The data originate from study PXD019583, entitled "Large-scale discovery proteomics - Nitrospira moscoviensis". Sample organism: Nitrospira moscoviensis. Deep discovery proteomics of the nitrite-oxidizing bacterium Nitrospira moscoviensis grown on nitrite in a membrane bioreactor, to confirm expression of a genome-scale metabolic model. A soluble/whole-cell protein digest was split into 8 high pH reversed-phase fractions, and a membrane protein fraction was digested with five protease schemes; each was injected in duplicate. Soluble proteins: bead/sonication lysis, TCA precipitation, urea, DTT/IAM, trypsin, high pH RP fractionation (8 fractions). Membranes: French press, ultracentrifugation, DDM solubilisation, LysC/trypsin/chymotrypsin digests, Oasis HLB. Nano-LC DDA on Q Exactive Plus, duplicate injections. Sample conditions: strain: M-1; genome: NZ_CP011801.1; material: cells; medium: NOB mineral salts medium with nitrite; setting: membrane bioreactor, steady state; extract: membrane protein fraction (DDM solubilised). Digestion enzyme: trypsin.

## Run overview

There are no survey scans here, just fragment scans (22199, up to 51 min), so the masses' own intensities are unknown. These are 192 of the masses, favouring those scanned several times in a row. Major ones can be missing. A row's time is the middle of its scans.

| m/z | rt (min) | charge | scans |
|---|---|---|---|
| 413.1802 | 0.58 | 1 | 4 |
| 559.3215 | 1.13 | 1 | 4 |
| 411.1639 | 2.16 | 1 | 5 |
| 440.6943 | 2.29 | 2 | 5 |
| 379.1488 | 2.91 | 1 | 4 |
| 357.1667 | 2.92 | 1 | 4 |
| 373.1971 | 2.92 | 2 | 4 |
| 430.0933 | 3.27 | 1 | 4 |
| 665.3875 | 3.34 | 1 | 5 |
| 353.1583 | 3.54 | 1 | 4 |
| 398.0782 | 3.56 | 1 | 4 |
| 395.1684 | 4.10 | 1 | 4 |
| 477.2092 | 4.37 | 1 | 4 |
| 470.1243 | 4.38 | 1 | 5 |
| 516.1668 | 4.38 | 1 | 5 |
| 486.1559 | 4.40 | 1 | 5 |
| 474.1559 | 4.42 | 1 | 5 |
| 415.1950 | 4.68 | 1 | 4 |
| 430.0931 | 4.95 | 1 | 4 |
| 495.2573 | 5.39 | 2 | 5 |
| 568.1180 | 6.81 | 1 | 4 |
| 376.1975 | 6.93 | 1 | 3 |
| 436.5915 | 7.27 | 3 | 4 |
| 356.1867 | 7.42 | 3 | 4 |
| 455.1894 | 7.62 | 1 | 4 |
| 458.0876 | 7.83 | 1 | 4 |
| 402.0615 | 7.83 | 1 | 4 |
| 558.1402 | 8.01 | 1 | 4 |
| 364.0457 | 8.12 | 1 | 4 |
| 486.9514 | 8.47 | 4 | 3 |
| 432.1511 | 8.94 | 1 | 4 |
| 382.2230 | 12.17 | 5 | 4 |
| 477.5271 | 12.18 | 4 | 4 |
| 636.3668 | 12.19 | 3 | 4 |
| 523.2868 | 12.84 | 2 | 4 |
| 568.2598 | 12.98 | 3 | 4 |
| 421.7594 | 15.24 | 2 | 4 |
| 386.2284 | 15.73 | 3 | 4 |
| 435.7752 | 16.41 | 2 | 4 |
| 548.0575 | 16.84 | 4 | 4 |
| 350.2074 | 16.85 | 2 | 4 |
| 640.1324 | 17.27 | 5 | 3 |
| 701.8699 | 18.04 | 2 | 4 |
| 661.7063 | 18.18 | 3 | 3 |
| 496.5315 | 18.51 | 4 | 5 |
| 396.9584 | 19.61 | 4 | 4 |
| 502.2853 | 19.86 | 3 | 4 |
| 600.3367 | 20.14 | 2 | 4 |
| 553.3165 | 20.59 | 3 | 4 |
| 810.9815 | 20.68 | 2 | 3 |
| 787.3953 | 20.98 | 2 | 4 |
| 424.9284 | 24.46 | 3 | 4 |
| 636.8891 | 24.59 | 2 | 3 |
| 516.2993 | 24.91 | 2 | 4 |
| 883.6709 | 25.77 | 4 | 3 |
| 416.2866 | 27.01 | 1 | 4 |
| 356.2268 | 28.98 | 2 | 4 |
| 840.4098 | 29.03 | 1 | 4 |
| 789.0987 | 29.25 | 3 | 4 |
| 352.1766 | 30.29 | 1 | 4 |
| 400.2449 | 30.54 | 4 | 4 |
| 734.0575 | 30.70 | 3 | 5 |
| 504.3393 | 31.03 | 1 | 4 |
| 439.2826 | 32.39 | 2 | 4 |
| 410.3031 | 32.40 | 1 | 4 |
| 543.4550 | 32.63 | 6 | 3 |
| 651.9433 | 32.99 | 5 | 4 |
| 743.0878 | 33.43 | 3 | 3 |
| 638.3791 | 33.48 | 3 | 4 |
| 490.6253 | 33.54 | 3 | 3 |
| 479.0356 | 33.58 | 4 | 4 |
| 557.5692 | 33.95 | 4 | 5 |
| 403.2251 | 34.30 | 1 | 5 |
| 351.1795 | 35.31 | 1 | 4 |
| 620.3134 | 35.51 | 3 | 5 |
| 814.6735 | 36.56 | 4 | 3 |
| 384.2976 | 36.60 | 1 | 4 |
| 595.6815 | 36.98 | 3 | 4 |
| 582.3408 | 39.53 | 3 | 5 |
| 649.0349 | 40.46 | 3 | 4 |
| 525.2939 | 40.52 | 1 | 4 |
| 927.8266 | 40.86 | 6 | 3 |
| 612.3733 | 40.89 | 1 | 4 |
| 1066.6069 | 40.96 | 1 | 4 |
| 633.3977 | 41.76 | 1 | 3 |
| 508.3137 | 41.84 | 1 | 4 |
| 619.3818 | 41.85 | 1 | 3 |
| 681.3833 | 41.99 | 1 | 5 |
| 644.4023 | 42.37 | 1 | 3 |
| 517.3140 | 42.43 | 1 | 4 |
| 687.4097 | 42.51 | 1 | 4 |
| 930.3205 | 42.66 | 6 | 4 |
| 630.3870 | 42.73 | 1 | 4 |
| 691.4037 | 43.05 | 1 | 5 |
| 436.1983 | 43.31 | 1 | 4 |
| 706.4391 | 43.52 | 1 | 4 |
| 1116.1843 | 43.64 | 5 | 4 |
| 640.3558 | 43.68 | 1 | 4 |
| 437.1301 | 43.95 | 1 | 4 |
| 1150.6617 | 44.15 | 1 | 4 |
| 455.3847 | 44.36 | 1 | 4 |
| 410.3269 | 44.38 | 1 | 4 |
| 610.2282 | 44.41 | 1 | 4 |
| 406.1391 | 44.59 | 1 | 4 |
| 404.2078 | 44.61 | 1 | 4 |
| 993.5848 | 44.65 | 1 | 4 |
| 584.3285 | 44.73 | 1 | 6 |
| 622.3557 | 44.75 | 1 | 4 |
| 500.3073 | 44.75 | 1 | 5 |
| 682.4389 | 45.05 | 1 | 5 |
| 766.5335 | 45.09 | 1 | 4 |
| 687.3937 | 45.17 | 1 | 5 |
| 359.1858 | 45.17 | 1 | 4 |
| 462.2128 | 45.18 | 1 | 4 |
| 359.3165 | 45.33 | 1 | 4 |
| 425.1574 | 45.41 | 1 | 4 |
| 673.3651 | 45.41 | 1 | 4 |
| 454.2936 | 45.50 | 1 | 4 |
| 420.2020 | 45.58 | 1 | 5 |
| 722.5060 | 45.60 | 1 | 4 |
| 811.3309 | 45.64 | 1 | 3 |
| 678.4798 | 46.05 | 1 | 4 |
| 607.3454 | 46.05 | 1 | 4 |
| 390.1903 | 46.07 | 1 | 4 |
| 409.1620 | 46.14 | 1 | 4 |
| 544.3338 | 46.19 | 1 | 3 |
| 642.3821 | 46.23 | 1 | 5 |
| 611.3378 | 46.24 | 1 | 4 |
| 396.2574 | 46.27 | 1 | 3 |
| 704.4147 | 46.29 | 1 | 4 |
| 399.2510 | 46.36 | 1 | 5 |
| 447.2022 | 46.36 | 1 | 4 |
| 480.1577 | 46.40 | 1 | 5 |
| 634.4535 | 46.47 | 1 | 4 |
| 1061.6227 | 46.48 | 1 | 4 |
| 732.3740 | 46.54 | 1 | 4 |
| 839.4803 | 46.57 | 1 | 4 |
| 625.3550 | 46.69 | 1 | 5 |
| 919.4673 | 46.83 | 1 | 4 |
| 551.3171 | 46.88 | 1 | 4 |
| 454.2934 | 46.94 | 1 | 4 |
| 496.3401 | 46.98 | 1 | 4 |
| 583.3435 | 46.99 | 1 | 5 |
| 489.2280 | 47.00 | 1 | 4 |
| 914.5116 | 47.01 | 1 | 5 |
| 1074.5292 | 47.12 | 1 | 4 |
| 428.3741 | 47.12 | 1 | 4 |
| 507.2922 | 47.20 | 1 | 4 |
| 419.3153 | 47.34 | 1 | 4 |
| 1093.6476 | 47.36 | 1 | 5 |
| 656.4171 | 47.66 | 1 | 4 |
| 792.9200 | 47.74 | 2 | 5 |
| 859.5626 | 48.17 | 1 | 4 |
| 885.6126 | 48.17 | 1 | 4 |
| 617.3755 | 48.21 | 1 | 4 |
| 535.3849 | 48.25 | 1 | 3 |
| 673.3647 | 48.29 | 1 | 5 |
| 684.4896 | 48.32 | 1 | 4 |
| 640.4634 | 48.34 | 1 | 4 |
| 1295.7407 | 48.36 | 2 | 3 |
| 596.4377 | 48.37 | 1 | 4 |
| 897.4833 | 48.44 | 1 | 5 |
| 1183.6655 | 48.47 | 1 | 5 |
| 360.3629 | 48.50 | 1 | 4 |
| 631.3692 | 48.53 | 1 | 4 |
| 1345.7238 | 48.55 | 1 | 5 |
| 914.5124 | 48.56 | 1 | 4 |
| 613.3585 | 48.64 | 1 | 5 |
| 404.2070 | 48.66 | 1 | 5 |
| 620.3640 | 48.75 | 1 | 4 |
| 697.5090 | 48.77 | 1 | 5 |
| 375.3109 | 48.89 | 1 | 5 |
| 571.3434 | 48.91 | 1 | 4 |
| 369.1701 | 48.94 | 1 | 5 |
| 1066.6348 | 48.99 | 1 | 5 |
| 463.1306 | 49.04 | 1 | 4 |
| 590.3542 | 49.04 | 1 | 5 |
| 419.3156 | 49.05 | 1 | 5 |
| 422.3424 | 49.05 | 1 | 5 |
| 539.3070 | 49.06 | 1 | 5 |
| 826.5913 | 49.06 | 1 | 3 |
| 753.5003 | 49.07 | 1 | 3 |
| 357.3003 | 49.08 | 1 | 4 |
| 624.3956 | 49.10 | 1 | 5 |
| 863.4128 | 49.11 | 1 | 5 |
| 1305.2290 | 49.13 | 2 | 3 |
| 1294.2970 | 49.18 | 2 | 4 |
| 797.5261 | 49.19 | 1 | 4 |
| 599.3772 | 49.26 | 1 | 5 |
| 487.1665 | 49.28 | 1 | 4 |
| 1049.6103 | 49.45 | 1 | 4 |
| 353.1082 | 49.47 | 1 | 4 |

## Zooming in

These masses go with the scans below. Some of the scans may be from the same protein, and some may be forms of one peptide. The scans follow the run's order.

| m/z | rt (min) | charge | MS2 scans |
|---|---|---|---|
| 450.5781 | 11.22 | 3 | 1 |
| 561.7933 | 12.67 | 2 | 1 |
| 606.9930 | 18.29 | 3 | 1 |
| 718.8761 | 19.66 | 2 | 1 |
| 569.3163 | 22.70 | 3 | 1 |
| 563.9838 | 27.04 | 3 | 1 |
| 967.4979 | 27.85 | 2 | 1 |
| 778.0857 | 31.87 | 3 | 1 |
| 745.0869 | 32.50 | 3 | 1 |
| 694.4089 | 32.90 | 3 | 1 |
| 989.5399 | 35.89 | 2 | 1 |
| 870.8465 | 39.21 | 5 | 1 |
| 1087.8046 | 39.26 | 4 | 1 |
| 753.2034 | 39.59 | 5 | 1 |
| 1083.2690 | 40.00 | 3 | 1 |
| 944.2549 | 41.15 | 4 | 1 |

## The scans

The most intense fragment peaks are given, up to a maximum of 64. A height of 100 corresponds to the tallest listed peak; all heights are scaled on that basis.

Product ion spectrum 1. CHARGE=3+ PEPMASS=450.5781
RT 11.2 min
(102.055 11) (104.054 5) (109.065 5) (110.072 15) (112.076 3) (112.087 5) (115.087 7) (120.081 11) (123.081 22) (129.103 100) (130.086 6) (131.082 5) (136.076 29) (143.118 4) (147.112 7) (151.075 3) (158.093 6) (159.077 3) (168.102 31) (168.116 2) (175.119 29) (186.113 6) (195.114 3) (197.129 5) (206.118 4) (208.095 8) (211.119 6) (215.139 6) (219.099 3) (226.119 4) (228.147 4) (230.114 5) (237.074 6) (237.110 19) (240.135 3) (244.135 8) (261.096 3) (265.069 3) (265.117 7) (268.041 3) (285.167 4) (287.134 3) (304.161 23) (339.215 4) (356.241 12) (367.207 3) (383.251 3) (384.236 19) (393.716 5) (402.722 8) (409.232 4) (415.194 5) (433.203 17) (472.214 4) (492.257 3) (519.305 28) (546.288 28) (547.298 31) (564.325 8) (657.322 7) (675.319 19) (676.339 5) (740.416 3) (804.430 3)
Top candidate: ARGVYKELEER, 0.99
Annotated peaks:
547.298 b(5)
175.119 y(1)
136.076 imm(Y)
519.305 a(5)
546.288 y(4)
304.161 y(2)
384.236 b(4)
433.203 y(3)
356.241 a(4)
102.055 imm(E)
402.722 b(7)(2+)
657.322 y(5)-18
211.119 b(2)-17
158.093 y(1)-17
393.716 b(7)-18(2+)
112.087 imm(R-17)
415.194 y(3)-18
285.167 b(3)
228.147 b(2)
804.430 b(7)
367.207 b(4)-17
287.134 y(2)-17

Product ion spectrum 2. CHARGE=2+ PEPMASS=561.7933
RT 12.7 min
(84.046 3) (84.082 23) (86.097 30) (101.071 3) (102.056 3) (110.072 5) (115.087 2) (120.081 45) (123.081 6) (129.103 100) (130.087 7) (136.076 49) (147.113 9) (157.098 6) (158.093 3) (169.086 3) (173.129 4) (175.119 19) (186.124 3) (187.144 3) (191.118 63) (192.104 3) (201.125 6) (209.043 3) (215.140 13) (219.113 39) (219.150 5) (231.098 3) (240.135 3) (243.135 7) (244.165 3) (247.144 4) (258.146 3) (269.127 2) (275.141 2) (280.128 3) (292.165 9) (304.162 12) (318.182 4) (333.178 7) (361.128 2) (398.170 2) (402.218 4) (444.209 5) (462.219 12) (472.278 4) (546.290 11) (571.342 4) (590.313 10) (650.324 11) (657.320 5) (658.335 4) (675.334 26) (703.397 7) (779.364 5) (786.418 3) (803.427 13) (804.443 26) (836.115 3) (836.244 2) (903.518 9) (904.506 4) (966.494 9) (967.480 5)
Compared with scan 1, the neutral mass is about 227.14 Da lighter. Shared peaks include scan 1's y(1), y(2) and y(4). Shifted by that mass: that scan's b(4) to 157.098 (b(2) here).
Top candidate: GVYKELEER, 0.99
Annotated peaks:
129.103 a(2)
136.076 imm(Y)
86.097 imm(L/I)
675.334 y(5)
84.082 imm(K-17)
175.119 y(1)
215.140 int. EL-28
803.427 y(6)
304.162 y(2)
546.290 y(4)
292.165 a(3)
966.494 y(7)
243.135 int. EL
157.098 b(2)
657.320 y(5)-18
402.218 y(6)(2+)
84.046 imm(E-18)
102.056 imm(E)
258.146 int. KE
240.135 int. KE-18
158.093 y(1)-17
Likely also present: AFVTLKEGEK/2 at m/z 561.31, with y(1) 147.113, b(2) 219.113, b(3) 318.182, y(3) 333.178, y(4) 462.219, y(5) 590.313, y(6) 703.397, y(7) 804.443, y(8) 903.518

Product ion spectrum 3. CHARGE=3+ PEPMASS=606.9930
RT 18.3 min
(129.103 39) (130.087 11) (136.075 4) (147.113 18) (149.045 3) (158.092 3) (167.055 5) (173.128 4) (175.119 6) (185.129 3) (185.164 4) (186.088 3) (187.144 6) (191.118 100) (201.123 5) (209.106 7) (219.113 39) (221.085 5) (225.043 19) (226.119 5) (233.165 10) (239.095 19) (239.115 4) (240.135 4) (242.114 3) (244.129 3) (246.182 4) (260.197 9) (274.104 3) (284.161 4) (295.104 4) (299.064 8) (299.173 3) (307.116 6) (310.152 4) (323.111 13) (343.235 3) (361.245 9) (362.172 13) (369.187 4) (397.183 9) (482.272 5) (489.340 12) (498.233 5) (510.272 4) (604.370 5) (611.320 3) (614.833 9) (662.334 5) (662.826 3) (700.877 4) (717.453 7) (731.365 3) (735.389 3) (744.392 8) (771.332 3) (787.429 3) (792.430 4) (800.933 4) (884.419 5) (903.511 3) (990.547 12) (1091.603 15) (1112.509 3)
Top candidate: AFLSTAHTSADIDKTIK, 0.99
Annotated peaks:
191.118 a(2)
219.113 b(2)
129.103 y(1)-18
147.113 y(1)
1091.603 y(10)
489.340 y(4)
990.547 y(9)
130.087 y(1)-17
397.183 int. STAH
260.197 y(2)
361.245 y(3)
614.833 y(11)(2+)
744.392 y(14)(2+)
209.106 int. AH
717.453 y(6)
604.370 y(5)
201.123 int. LS
239.115 int. HT
800.933 y(15)(2+)
173.128 int. LS-28
700.877 y(13)(2+)
310.152 int. TAH
792.430 y(15)-17(2+)
903.511 y(8)
244.129 int. DK
735.389 y(14)-18(2+)
343.235 y(3)-18
274.104 int. SAD

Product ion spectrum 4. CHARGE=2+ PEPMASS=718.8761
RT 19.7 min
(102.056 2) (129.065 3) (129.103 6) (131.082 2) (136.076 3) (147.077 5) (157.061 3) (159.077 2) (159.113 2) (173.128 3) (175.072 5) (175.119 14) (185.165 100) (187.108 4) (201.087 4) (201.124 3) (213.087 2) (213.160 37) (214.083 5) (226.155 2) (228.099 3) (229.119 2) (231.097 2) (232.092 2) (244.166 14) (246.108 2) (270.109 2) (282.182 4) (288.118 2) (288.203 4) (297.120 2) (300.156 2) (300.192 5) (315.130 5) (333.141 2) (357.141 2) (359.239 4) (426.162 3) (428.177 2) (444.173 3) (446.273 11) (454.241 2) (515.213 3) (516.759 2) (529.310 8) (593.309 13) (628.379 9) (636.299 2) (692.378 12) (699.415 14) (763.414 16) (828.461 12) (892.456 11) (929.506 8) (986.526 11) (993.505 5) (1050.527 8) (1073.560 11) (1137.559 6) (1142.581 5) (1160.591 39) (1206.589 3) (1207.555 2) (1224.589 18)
Top candidate: LVSSGTEAVM(ox)SAIR, 0.99
Annotated peaks:
185.165 a(2)
1160.591 y(12)-64
213.160 b(2)
1224.589 y(12)
763.414 y(7)
175.119 y(1)
699.415 y(7)-64
593.309 y(5)
828.461 y(8)-64
692.378 y(6)
1073.560 y(11)-64
986.526 y(10)-64
446.273 y(4)
892.456 y(8)
628.379 y(6)-64
529.310 y(5)-64
1050.527 y(10)
929.506 y(9)-64
1137.559 y(11)
993.505 y(9)
300.192 b(3)
214.083 int. SSG-18
175.072 int. SS
147.077 int. SS-28
282.182 b(3)-18
187.108 int. VS
201.087 int. EA
359.239 y(3)
288.203 y(2)
157.061 int. SS-18
228.099 int. SGT-18
1206.589 y(12)-18
270.109 int. GTE-18
333.141 int. SSGT
102.056 imm(E)
232.092 int. SSG
159.077 int. GT
300.156 int. EAV
131.082 int. GT-28
288.118 int. GTE
516.759 y(10)-18(2+)
159.113 int. VS-28
1207.555 y(12)-17
231.097 int. TE
246.108 int. SGT
213.087 int. TE-18

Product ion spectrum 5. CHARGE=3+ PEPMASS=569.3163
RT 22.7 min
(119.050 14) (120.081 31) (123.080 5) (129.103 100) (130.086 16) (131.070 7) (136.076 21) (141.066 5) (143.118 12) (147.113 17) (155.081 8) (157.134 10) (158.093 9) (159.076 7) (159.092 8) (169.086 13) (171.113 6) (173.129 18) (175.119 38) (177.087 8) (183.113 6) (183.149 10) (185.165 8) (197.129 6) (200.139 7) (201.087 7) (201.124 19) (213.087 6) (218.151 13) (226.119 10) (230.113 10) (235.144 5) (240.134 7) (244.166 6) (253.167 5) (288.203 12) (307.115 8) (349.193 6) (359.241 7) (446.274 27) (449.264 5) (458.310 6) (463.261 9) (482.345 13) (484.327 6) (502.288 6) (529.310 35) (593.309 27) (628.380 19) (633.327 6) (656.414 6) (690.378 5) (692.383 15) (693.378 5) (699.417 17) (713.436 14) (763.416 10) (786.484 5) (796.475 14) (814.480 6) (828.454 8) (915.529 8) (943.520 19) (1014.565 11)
Compared with scan 4, the neutral mass is about 269.19 Da heavier. Recurring here: that scan's y(1), y(2), y(3), y(4), y(5), y(6) and y(7). Moved by the same mass: that scan's b(2) to 482.345 (b(4) here).
Top candidate: IRLVSSGTEAVM(ox)SAIR, 0.99
Annotated peaks:
175.119 y(1)
529.310 y(5)-64
446.274 y(4)
593.309 y(5)
628.380 y(6)-64
943.520 b(9)
699.417 y(7)-64
692.383 y(6)
796.475 b(8)-18
713.436 b(7)
482.345 b(4)
288.203 y(2)
1014.565 b(10)
763.416 y(7)
158.093 y(1)-17
463.261 b(9)-18(2+)
828.454 y(8)-64
915.529 a(9)
359.241 y(3)
814.480 b(8)
656.414 b(6)
786.484 a(8)
253.167 b(2)-17

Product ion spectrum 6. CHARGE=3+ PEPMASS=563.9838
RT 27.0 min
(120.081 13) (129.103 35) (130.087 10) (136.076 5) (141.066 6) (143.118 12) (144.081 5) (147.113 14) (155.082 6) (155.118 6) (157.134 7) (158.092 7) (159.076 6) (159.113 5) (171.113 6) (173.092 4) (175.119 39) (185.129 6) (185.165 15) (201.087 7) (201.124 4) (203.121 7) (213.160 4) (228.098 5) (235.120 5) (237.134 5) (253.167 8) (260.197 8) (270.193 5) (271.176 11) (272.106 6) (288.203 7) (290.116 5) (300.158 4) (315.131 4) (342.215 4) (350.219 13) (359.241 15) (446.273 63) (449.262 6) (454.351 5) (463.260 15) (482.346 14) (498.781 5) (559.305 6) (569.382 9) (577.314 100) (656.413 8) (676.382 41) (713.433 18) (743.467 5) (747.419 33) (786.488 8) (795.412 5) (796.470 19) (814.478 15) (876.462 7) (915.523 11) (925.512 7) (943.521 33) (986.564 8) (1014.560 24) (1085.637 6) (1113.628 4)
Relative to scan 5, this peptide measures about 16.00 Da lighter. The peaks in common include scan 5's b(7), b(8), b(9), b(10), y(1), y(2), y(3) and y(4). Moved by the same mass: scan 5's y(5) to 577.314, y(6) to 676.382, y(7) to 747.419.
Top candidate: IRLVSSGTEAVMSAIR, 0.99
Annotated peaks:
577.314 y(5)
446.273 y(4)
676.382 y(6)
175.119 y(1)
747.419 y(7)
943.521 b(9)
1014.560 b(10)
796.470 b(8)-18
713.433 b(7)
463.260 b(9)-18(2+)
814.478 b(8)
359.241 y(3)
185.165 int. LV-28
482.346 b(4)
143.118 int. AV-28
271.176 y(2)-17
915.523 a(9)
569.382 b(5)
986.564 a(10)
656.413 b(6)
253.167 b(2)-17
786.488 a(8)
201.087 int. EA
876.462 y(8)
288.203 y(2)
925.512 b(9)-18
157.134 int. AI-28
158.092 y(1)-17
185.129 int. AI
141.066 int. GT-18
159.076 int. GT
272.106 int. MSA-18
559.305 y(5)-18
171.113 int. AV
1085.637 a(11)
290.116 int. MSA
270.193 b(2)
498.781 b(10)-18(2+)
454.351 a(4)
342.215 y(3)-17
213.160 int. LV
300.158 int. EAV
173.092 int. EA-28
1113.628 b(11)

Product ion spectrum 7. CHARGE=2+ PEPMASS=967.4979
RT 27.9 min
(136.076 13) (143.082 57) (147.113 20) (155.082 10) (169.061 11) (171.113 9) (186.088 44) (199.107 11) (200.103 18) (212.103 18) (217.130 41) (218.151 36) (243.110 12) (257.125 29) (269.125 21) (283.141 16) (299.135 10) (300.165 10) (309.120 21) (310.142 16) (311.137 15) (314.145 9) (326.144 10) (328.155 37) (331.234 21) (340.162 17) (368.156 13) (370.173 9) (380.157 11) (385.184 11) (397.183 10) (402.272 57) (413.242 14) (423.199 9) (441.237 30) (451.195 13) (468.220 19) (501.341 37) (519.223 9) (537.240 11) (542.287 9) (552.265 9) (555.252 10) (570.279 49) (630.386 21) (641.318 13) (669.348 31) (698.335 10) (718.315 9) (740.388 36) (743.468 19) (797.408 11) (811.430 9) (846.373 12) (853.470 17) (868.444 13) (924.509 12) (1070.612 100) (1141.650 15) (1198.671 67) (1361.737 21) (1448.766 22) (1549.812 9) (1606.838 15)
Top candidate: AAGQGTSYGAPTELEVALAK, 0.99
Annotated peaks:
1070.612 y(10)
1198.671 y(12)
143.082 b(2)
402.272 y(4)
570.279 int. PTELE
186.088 int. GQ
501.341 y(5)
218.151 y(2)
669.348 int. PTELEV
441.237 int. PTEL
257.125 int. AGQ
1448.766 y(14)
630.386 y(6)
331.234 y(3)
1361.737 y(13)
147.113 y(1)
743.468 y(7)
468.220 b(6)-18
200.103 b(3)
1606.838 y(16)
311.137 b(4)-17
1141.650 y(11)
413.242 int. LEVA
368.156 b(5)-17
136.076 imm(Y)
243.110 int. GQG
846.373 b(10)-18
199.107 int. PT
385.184 b(5)
555.252 b(7)-18
171.113 int. VA
1549.812 y(15)
314.145 int. AGQG
718.315 b(8)-18

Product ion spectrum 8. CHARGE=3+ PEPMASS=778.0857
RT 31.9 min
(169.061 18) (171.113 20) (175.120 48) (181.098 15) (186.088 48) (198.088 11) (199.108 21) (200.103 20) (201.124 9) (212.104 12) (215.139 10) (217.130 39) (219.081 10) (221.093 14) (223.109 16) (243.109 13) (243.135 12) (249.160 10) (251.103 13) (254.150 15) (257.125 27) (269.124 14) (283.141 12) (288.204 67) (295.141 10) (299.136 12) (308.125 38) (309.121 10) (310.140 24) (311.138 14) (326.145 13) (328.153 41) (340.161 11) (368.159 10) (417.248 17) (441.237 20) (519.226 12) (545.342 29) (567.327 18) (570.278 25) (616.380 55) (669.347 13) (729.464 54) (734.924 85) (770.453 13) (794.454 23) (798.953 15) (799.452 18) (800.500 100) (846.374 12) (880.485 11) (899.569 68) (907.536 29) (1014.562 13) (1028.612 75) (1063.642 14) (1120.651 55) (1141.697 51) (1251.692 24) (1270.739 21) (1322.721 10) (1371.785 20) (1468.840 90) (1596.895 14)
Compared with scan 7, the neutral mass is about 398.25 Da heavier. The peaks in common include that scan's b(3). Moved by the same mass: scan 7's y(7) to 1141.697 (y(10) here), y(10) to 1468.840 (y(13) here), y(12) to 1596.895 (y(15) here).
Top candidate: AAGQGTSYGAPTELEVALAKEIR, 0.90
Annotated peaks:
800.500 y(7)
1468.840 y(13)
734.924 y(13)(2+)
1028.612 y(9)
899.569 y(8)
288.204 y(2)
616.380 y(5)
729.464 y(6)
1141.697 y(10)
175.120 y(1)
186.088 int. GQ
328.153 int. PTE
308.125 int. SYG
545.342 y(4)
570.278 int. PTELE
310.140 int. PTE-18
199.108 int. PT
1270.739 y(11)
441.237 int. PTEL
1371.785 y(12)
171.113 int. VA
200.103 b(3)
799.452 y(15)(2+)+i
417.248 y(3)
223.109 int. SY-28
181.098 int. PT-18
798.953 y(15)(2+)
221.093 int. YG
311.138 b(4)-17
1596.895 y(15)
669.347 int. PTELEV
243.109 int. GQG
251.103 int. SY
846.374 b(10)-18
243.135 int. EL
880.485 y(16)(2+)
215.139 int. EL-28
368.159 b(5)-17
Likely also present: GAQSMLYGSDAMGGVINIYTKR/3 at m/z 778.05, with b(3) 257.125, y(4) 567.327, y(6) 794.454, y(7) 907.536, y(10) 1120.651, y(11) 1251.692, y(12) 1322.721

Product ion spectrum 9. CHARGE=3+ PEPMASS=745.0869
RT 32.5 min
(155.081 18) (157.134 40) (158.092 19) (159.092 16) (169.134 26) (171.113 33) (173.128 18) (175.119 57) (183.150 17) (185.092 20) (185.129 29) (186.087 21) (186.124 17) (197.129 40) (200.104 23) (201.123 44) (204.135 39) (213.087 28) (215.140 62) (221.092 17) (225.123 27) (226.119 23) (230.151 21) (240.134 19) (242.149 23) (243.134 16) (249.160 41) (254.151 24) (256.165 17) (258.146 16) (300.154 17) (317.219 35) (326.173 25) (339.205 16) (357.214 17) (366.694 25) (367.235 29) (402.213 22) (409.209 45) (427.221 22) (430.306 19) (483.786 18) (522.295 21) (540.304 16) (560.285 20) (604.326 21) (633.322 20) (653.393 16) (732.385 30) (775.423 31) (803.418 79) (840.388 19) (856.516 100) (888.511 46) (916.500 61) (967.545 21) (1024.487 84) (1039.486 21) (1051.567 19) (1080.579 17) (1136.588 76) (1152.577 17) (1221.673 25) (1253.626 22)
Top candidate: VRYGGAQALYGIQPDLTILGK, 0.90
Annotated peaks:
856.516 y(8)
803.418 b(8)
1136.588 b(11)
916.500 b(9)
888.511 a(9)
204.135 y(2)
317.219 y(3)
775.423 a(8)
732.385 b(7)
326.173 int. PDL
366.694 b(7)(2+)
402.213 b(8)(2+)
427.221 int. PDLT
186.087 int. GGA
967.545 y(9)-17
604.326 b(6)
560.285 b(11)-17(2+)
430.306 y(4)
483.786 y(9)-18(2+)
186.124 y(2)-18
339.205 int. IQP
540.304 int. PDLTI
653.393 int. PDLTIL

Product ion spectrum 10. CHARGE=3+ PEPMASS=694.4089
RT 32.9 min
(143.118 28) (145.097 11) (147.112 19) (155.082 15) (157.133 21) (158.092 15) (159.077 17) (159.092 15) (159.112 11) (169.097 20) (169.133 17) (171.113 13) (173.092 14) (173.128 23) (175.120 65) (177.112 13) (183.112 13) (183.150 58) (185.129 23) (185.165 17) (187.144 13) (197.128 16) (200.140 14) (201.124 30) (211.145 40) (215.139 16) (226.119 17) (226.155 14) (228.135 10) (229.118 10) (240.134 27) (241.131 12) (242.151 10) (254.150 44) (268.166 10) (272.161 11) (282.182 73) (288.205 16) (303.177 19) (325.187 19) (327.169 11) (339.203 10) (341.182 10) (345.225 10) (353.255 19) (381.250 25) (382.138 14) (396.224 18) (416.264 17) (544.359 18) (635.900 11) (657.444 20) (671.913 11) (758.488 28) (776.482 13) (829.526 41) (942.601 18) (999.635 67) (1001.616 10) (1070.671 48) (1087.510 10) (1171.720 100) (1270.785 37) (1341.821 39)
Top candidate: GTLSGNPLAVTAGLATLKQLR, 0.99
Annotated peaks:
1171.720 y(11)
282.182 int. PLA
999.635 y(9)
175.120 y(1)
183.150 int. PL-28
1070.671 y(10)
254.150 b(3)-18
829.526 y(7)
211.145 int. PL
1341.821 y(13)
1270.785 y(12)
201.124 int. LS
758.488 y(6)
143.118 int. AV-28
381.250 int. PLAV
173.128 int. LS-28
185.129 int. LA
157.133 int. LA-28
657.444 y(5)
325.187 int. NPL
396.224 int. NPLA
942.601 y(8)
544.359 y(4)
159.077 b(2)
416.264 y(3)
197.128 int. TL-18
215.139 int. TL
288.205 y(2)
158.092 y(1)-17
155.082 int. TA-18
173.092 int. TA
776.482 y(15)(2+)
171.113 int. AV
187.144 int. TL-28
183.112 int. LS-18
145.097 int. TA-28
272.161 b(3)
635.900 y(12)(2+)
242.151 int. QL
341.182 b(4)-18

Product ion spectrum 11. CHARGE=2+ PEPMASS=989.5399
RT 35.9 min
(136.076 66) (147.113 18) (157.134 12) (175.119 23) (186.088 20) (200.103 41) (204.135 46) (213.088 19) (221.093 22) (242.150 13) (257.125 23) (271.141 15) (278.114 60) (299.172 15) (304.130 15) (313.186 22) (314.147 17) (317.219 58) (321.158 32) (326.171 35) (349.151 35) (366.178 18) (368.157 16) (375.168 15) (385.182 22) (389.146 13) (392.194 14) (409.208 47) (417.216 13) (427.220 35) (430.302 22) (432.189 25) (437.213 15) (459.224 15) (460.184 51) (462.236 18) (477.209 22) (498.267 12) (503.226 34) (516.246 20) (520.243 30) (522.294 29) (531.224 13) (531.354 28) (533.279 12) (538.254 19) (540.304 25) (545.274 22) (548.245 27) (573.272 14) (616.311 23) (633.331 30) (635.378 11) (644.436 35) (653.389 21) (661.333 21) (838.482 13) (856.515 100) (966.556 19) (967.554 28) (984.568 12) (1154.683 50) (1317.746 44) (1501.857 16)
Compared with scan 9, the neutral mass is about 255.17 Da lighter. Recurring here: scan 9's y(2), y(3), y(4) and y(8). Shifted by that mass: that scan's b(6) to 349.151 (b(4) here), b(7) to 477.209 (b(5) here), b(8) to 548.245 (b(6) here), b(9) to 661.333 (b(7) here).
Top candidate: YGGAQALYGIQPDLTILGK, 0.99
Annotated peaks:
856.515 y(8)
136.076 imm(Y)
278.114 b(3)
317.219 y(3)
460.184 b(5)-17
1154.683 y(11)
204.135 y(2)
1317.746 y(12)
200.103 int. AQ
349.151 b(4)
644.436 y(6)
326.171 int. PDL
427.220 int. PDLT
321.158 a(4)
531.354 y(5)
967.554 y(9)-17
548.245 b(6)
540.304 int. PDLTI
257.125 int. GAQ
313.186 int. QAL
477.209 b(5)
221.093 b(2)
430.302 y(4)
653.389 int. PDLTIL
661.333 b(7)
186.088 int. GGA
966.556 y(9)-18
213.088 int. PD
147.113 y(1)
462.236 int. YGIQ
314.147 int. GGAQ
1501.857 y(14)
271.141 int. AQA
299.172 int. GIQ
242.150 int. IQ
531.224 b(6)-17
984.568 y(9)

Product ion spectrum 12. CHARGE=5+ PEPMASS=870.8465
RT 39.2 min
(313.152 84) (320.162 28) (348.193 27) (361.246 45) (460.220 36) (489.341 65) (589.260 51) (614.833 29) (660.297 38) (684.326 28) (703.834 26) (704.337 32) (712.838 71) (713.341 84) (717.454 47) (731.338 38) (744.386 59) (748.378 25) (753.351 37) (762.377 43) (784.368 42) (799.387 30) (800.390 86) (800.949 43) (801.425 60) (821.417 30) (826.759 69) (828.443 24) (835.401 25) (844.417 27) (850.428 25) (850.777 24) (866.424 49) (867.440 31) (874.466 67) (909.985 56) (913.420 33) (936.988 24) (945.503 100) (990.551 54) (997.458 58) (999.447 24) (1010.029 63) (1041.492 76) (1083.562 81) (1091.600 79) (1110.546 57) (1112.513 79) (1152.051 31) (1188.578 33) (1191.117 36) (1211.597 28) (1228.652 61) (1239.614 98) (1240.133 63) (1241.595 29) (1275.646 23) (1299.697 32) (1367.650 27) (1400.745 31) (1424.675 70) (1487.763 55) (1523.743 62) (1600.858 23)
Top candidate: YGTFFHLMLEQGVYLAPSQFEAAFLSTAHTSADIDKTIK picked at isotope +2, 0.85; YGTFFHLMLEQGVYLAPSQ(deam)FEAAFLSTAHTSADIDKTIK picked at isotope +1, 0.10
The 1 Da shift has two readings: isotope or deamidation.
Annotated peaks (best match):
945.503 y(18)(2+)
713.341 b(12)(2+)+i
313.152 int. PSQ
1083.562 y(20)(2+)
1091.600 y(10)
712.838 b(12)(2+)
1424.675 b(12)
826.759 y(23)(3+)
874.466 y(16)(2+)
489.341 y(4)
1010.029 y(19)(2+)
1523.743 b(13)
1228.652 y(11)
744.386 y(14)(2+)
997.458 b(8)
1110.546 b(9)
909.985 y(17)(2+)
1487.763 y(14)
990.551 y(9)
589.260 int. PSQFE
866.424 b(7)
717.454 y(6)
361.246 y(3)
762.377 b(13)(2+)
660.297 int. PSQFEA
460.220 int. PSQF
1191.117 y(22)(2+)
1299.697 y(12)
704.337 b(12)-18(2+)+i
1400.745 y(13)
614.833 y(11)(2+)
684.326 b(11)(2+)
320.162 int. GVY
348.193 int. YLA
1367.650 b(11)
703.834 b(12)-18(2+)
835.401 b(14)-17(2+)
850.428 y(24)(3+)
936.988 y(18)-17(2+)
1600.858 y(15)

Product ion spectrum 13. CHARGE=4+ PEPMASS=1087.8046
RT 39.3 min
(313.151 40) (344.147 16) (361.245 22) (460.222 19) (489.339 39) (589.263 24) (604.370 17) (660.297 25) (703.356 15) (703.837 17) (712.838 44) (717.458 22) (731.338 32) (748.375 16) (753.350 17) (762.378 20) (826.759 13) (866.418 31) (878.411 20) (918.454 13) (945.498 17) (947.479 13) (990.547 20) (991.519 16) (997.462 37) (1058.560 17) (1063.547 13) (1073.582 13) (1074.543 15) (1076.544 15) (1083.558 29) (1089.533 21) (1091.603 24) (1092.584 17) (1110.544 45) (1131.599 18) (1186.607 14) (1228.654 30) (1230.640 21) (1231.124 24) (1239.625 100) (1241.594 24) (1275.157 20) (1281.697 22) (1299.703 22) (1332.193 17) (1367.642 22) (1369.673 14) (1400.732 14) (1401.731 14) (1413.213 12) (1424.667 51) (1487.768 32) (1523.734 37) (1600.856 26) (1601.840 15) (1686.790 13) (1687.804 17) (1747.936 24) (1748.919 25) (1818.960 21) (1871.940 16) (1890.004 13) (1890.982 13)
Against scan 3, the neutral mass is about 2529.23 Da heavier. Recurring here: that scan's y(3), y(4), y(5), y(6), y(9) and y(10).
Top candidate: YGTFFHLMLEQGVYLAPSQFEAAFLSTAHTSADIDKTIK, 0.99
Annotated peaks:
1239.625 y(23)(2+)
1424.667 b(12)
1110.544 b(9)
712.838 b(12)(2+)
313.151 int. PSQ
489.339 y(4)
997.462 b(8)
1523.734 b(13)
1487.768 y(14)
866.418 b(7)
1228.654 y(11)
1083.558 y(20)(2+)
1600.856 y(15)
660.297 int. PSQFEA
1747.936 y(16)
589.263 int. PSQFE
1091.603 y(10)
1231.124 y(23)-17(2+)
1299.703 y(12)
717.458 y(6)
1281.697 y(12)-18
1367.642 b(11)
361.245 y(3)
1230.640 y(23)-18(2+)
1818.960 y(17)
990.547 y(9)
762.378 b(13)(2+)
1275.157 y(24)(2+)
460.222 int. PSQF
703.837 b(12)-18(2+)
604.370 y(5)
945.498 y(18)(2+)
1687.804 b(14)+i
753.350 b(6)
344.147 int. DID
1074.543 y(20)-18(2+)
1401.731 y(13)+i
1400.732 y(13)
1890.004 y(18)
826.759 y(23)(3+)
1686.790 b(14)
1073.582 y(10)-18
1413.213 y(26)(2+)

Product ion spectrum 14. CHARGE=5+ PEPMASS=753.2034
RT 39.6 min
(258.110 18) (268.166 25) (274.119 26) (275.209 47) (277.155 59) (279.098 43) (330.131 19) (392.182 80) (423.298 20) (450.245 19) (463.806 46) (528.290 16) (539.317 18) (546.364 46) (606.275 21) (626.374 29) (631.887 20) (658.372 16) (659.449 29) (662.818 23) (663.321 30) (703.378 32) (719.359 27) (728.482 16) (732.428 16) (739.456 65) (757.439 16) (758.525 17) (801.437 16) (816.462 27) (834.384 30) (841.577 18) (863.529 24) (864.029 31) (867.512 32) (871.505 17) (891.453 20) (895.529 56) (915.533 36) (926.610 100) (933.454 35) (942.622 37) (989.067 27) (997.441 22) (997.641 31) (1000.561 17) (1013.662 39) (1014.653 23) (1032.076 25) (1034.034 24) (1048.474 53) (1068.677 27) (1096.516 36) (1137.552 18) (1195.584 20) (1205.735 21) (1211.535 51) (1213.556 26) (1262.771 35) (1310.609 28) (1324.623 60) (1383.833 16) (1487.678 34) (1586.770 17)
Top candidate: LYDVDGNRYLDYVLSWGPM(ox)ILGHAAPAVISAIKK, 0.99
Annotated peaks:
926.610 y(9)
392.182 b(3)
1324.623 b(11)
277.155 b(2)
895.529 y(18)(2+)
275.209 y(2)
546.364 y(5)
463.806 y(9)(2+)
279.098 int. YD
1096.516 b(9)
1262.771 y(13)
933.454 b(8)
1487.678 b(12)
997.641 y(10)
864.029 y(18)-64(2+)+i
663.321 b(11)(2+)+i
659.449 y(6)
1068.677 y(11)
274.119 int. SW
268.166 int. PAV
1032.076 y(20)(2+)
863.529 y(18)-64(2+)
662.818 b(11)(2+)
1205.735 y(12)
606.275 b(5)
631.887 y(13)(2+)
330.131 int. DVD
1137.552 b(19)(2+)
1586.770 b(13)
758.525 y(7)
528.290 int. PM(ox)ILG

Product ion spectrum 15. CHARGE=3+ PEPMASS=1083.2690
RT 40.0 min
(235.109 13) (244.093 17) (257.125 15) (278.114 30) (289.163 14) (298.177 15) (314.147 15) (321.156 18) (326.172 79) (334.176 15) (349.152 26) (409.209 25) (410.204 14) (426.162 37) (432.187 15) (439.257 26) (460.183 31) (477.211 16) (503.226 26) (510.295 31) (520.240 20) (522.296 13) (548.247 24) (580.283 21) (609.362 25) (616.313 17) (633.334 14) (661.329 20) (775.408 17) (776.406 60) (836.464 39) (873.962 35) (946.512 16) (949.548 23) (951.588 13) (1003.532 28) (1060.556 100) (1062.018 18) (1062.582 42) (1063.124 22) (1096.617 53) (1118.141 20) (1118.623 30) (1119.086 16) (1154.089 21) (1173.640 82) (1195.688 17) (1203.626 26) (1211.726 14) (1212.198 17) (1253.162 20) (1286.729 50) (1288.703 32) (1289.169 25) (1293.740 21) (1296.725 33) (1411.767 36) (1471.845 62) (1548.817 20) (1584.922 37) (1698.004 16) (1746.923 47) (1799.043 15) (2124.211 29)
Top candidate: YGGAQALYGIQPDLTILGKIIGGGLPVGAYGGR picked at isotope +2, 0.80; YGGAQALYGIQ(deam)PDLTILGKIIGGGLPVGAYGGR picked at isotope +1, 0.15
The 1 Da shift has two readings: isotope or deamidation.
Annotated peaks (best match):
1060.556 y(12)
1173.640 y(13)
326.172 int. PDL
1471.845 y(16)
776.406 y(8)
1286.729 y(14)
1584.922 y(17)
460.183 b(5)-17
278.114 b(3)
2124.211 y(22)
1003.532 y(11)
349.152 b(4)
548.247 b(6)
580.283 y(6)
661.329 b(7)
1118.141 y(23)-17(2+)
321.156 a(4)
946.512 y(10)
477.211 b(5)
1698.004 y(18)
257.125 int. GAQ
314.147 int. GGAQ
1799.043 y(19)
334.176 int. LYG
633.334 a(7)
289.163 y(3)

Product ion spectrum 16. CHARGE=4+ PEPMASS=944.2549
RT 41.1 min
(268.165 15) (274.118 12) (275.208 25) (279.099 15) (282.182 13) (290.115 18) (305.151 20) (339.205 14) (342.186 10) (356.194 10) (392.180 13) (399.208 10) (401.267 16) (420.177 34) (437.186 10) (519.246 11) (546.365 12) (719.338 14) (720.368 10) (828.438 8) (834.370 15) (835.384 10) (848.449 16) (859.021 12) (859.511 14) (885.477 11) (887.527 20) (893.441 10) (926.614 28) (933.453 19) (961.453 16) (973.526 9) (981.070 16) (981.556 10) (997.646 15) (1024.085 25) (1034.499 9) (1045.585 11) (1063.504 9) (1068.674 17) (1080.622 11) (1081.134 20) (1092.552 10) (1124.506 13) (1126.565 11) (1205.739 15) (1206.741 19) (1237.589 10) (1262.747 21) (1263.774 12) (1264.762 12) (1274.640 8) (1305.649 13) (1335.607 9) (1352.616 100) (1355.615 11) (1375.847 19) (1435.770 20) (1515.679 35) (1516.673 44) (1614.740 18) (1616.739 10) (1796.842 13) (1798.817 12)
Relative to scan 14, this peptide measures about 12.01 Da heavier. Recurring here: that scan's y(2), y(5), y(9), y(10), y(11), y(12) and y(13).
Top candidate: (fo)-LYDVDGNRYLDYVLSWGPMILGHAAPAVISAIKK, 0.80
Annotated peaks:
1352.616 b(11)
1516.673 b(12)+i
1515.679 b(12)
420.177 b(3)
926.614 y(9)
1024.085 y(20)(2+)
275.208 y(2)
1262.747 y(13)
305.151 b(2)
887.527 y(18)(2+)
1206.741 y(12)+i
1375.847 y(14)
1614.740 b(13)
1068.674 y(11)
961.453 b(8)
1205.739 y(12)
279.099 int. YD
268.165 int. PAV
997.646 y(10)
339.205 int. APAV
392.180 a(3)
1796.842 b(15)-18
1124.506 b(9)
859.021 y(17)(2+)
274.118 int. SW
546.365 y(5)
519.246 b(4)
1080.622 y(21)(2+)
399.208 int. GPMI
1237.589 b(10)
342.186 int. PMI
1335.607 b(11)-17

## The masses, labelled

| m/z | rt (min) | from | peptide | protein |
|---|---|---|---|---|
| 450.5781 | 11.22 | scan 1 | ARGVYKELEER | hemL |
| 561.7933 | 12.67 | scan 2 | GVYKELEER | hemL |
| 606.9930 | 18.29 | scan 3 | AFLSTAHTSADIDKTIK | hemL |
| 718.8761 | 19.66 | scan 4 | LVSSGTEAVM(ox)SAIR | hemL |
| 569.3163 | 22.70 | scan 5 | IRLVSSGTEAVM(ox)SAIR | hemL |
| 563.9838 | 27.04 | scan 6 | IRLVSSGTEAVMSAIR | hemL |
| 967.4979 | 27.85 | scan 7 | AAGQGTSYGAPTELEVALAK | hemL |
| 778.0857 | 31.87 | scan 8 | AAGQGTSYGAPTELEVALAKEIR | hemL |
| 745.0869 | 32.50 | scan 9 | VRYGGAQALYGIQPDLTILGK | hemL |
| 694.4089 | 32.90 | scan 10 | GTLSGNPLAVTAGLATLKQLR | hemL |
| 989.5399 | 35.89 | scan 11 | YGGAQALYGIQPDLTILGK | hemL |
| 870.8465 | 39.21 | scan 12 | YGTFFHLMLEQGVYLAPSQFEAAFLSTAHTSADIDKTIK picked at isotope +2 | hemL |
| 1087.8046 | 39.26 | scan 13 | YGTFFHLMLEQGVYLAPSQFEAAFLSTAHTSADIDKTIK | hemL |
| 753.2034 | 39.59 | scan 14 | LYDVDGNRYLDYVLSWGPM(ox)ILGHAAPAVISAIKK | hemL |
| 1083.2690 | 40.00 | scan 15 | YGGAQALYGIQPDLTILGKIIGGGLPVGAYGGR picked at isotope +2 (uncertain) | hemL |
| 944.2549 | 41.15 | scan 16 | (fo)-LYDVDGNRYLDYVLSWGPMILGHAAPAVISAIKK (uncertain) | hemL, if the peptide is right |

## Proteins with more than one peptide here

- Scans 1, 2, 3, 4, 5, 6, 7, 8, 9, 10, 11, 12, 13, 14 and 15: 13 peptides of Glutamate-1-semialdehyde 2,1-aminomutase (hemL, A0A0K2GJ57). These scans cover residues 46-102, 111-126, 247-281, 298-329 and 380-418 of its 427 residues. Scan 16 may belong here too.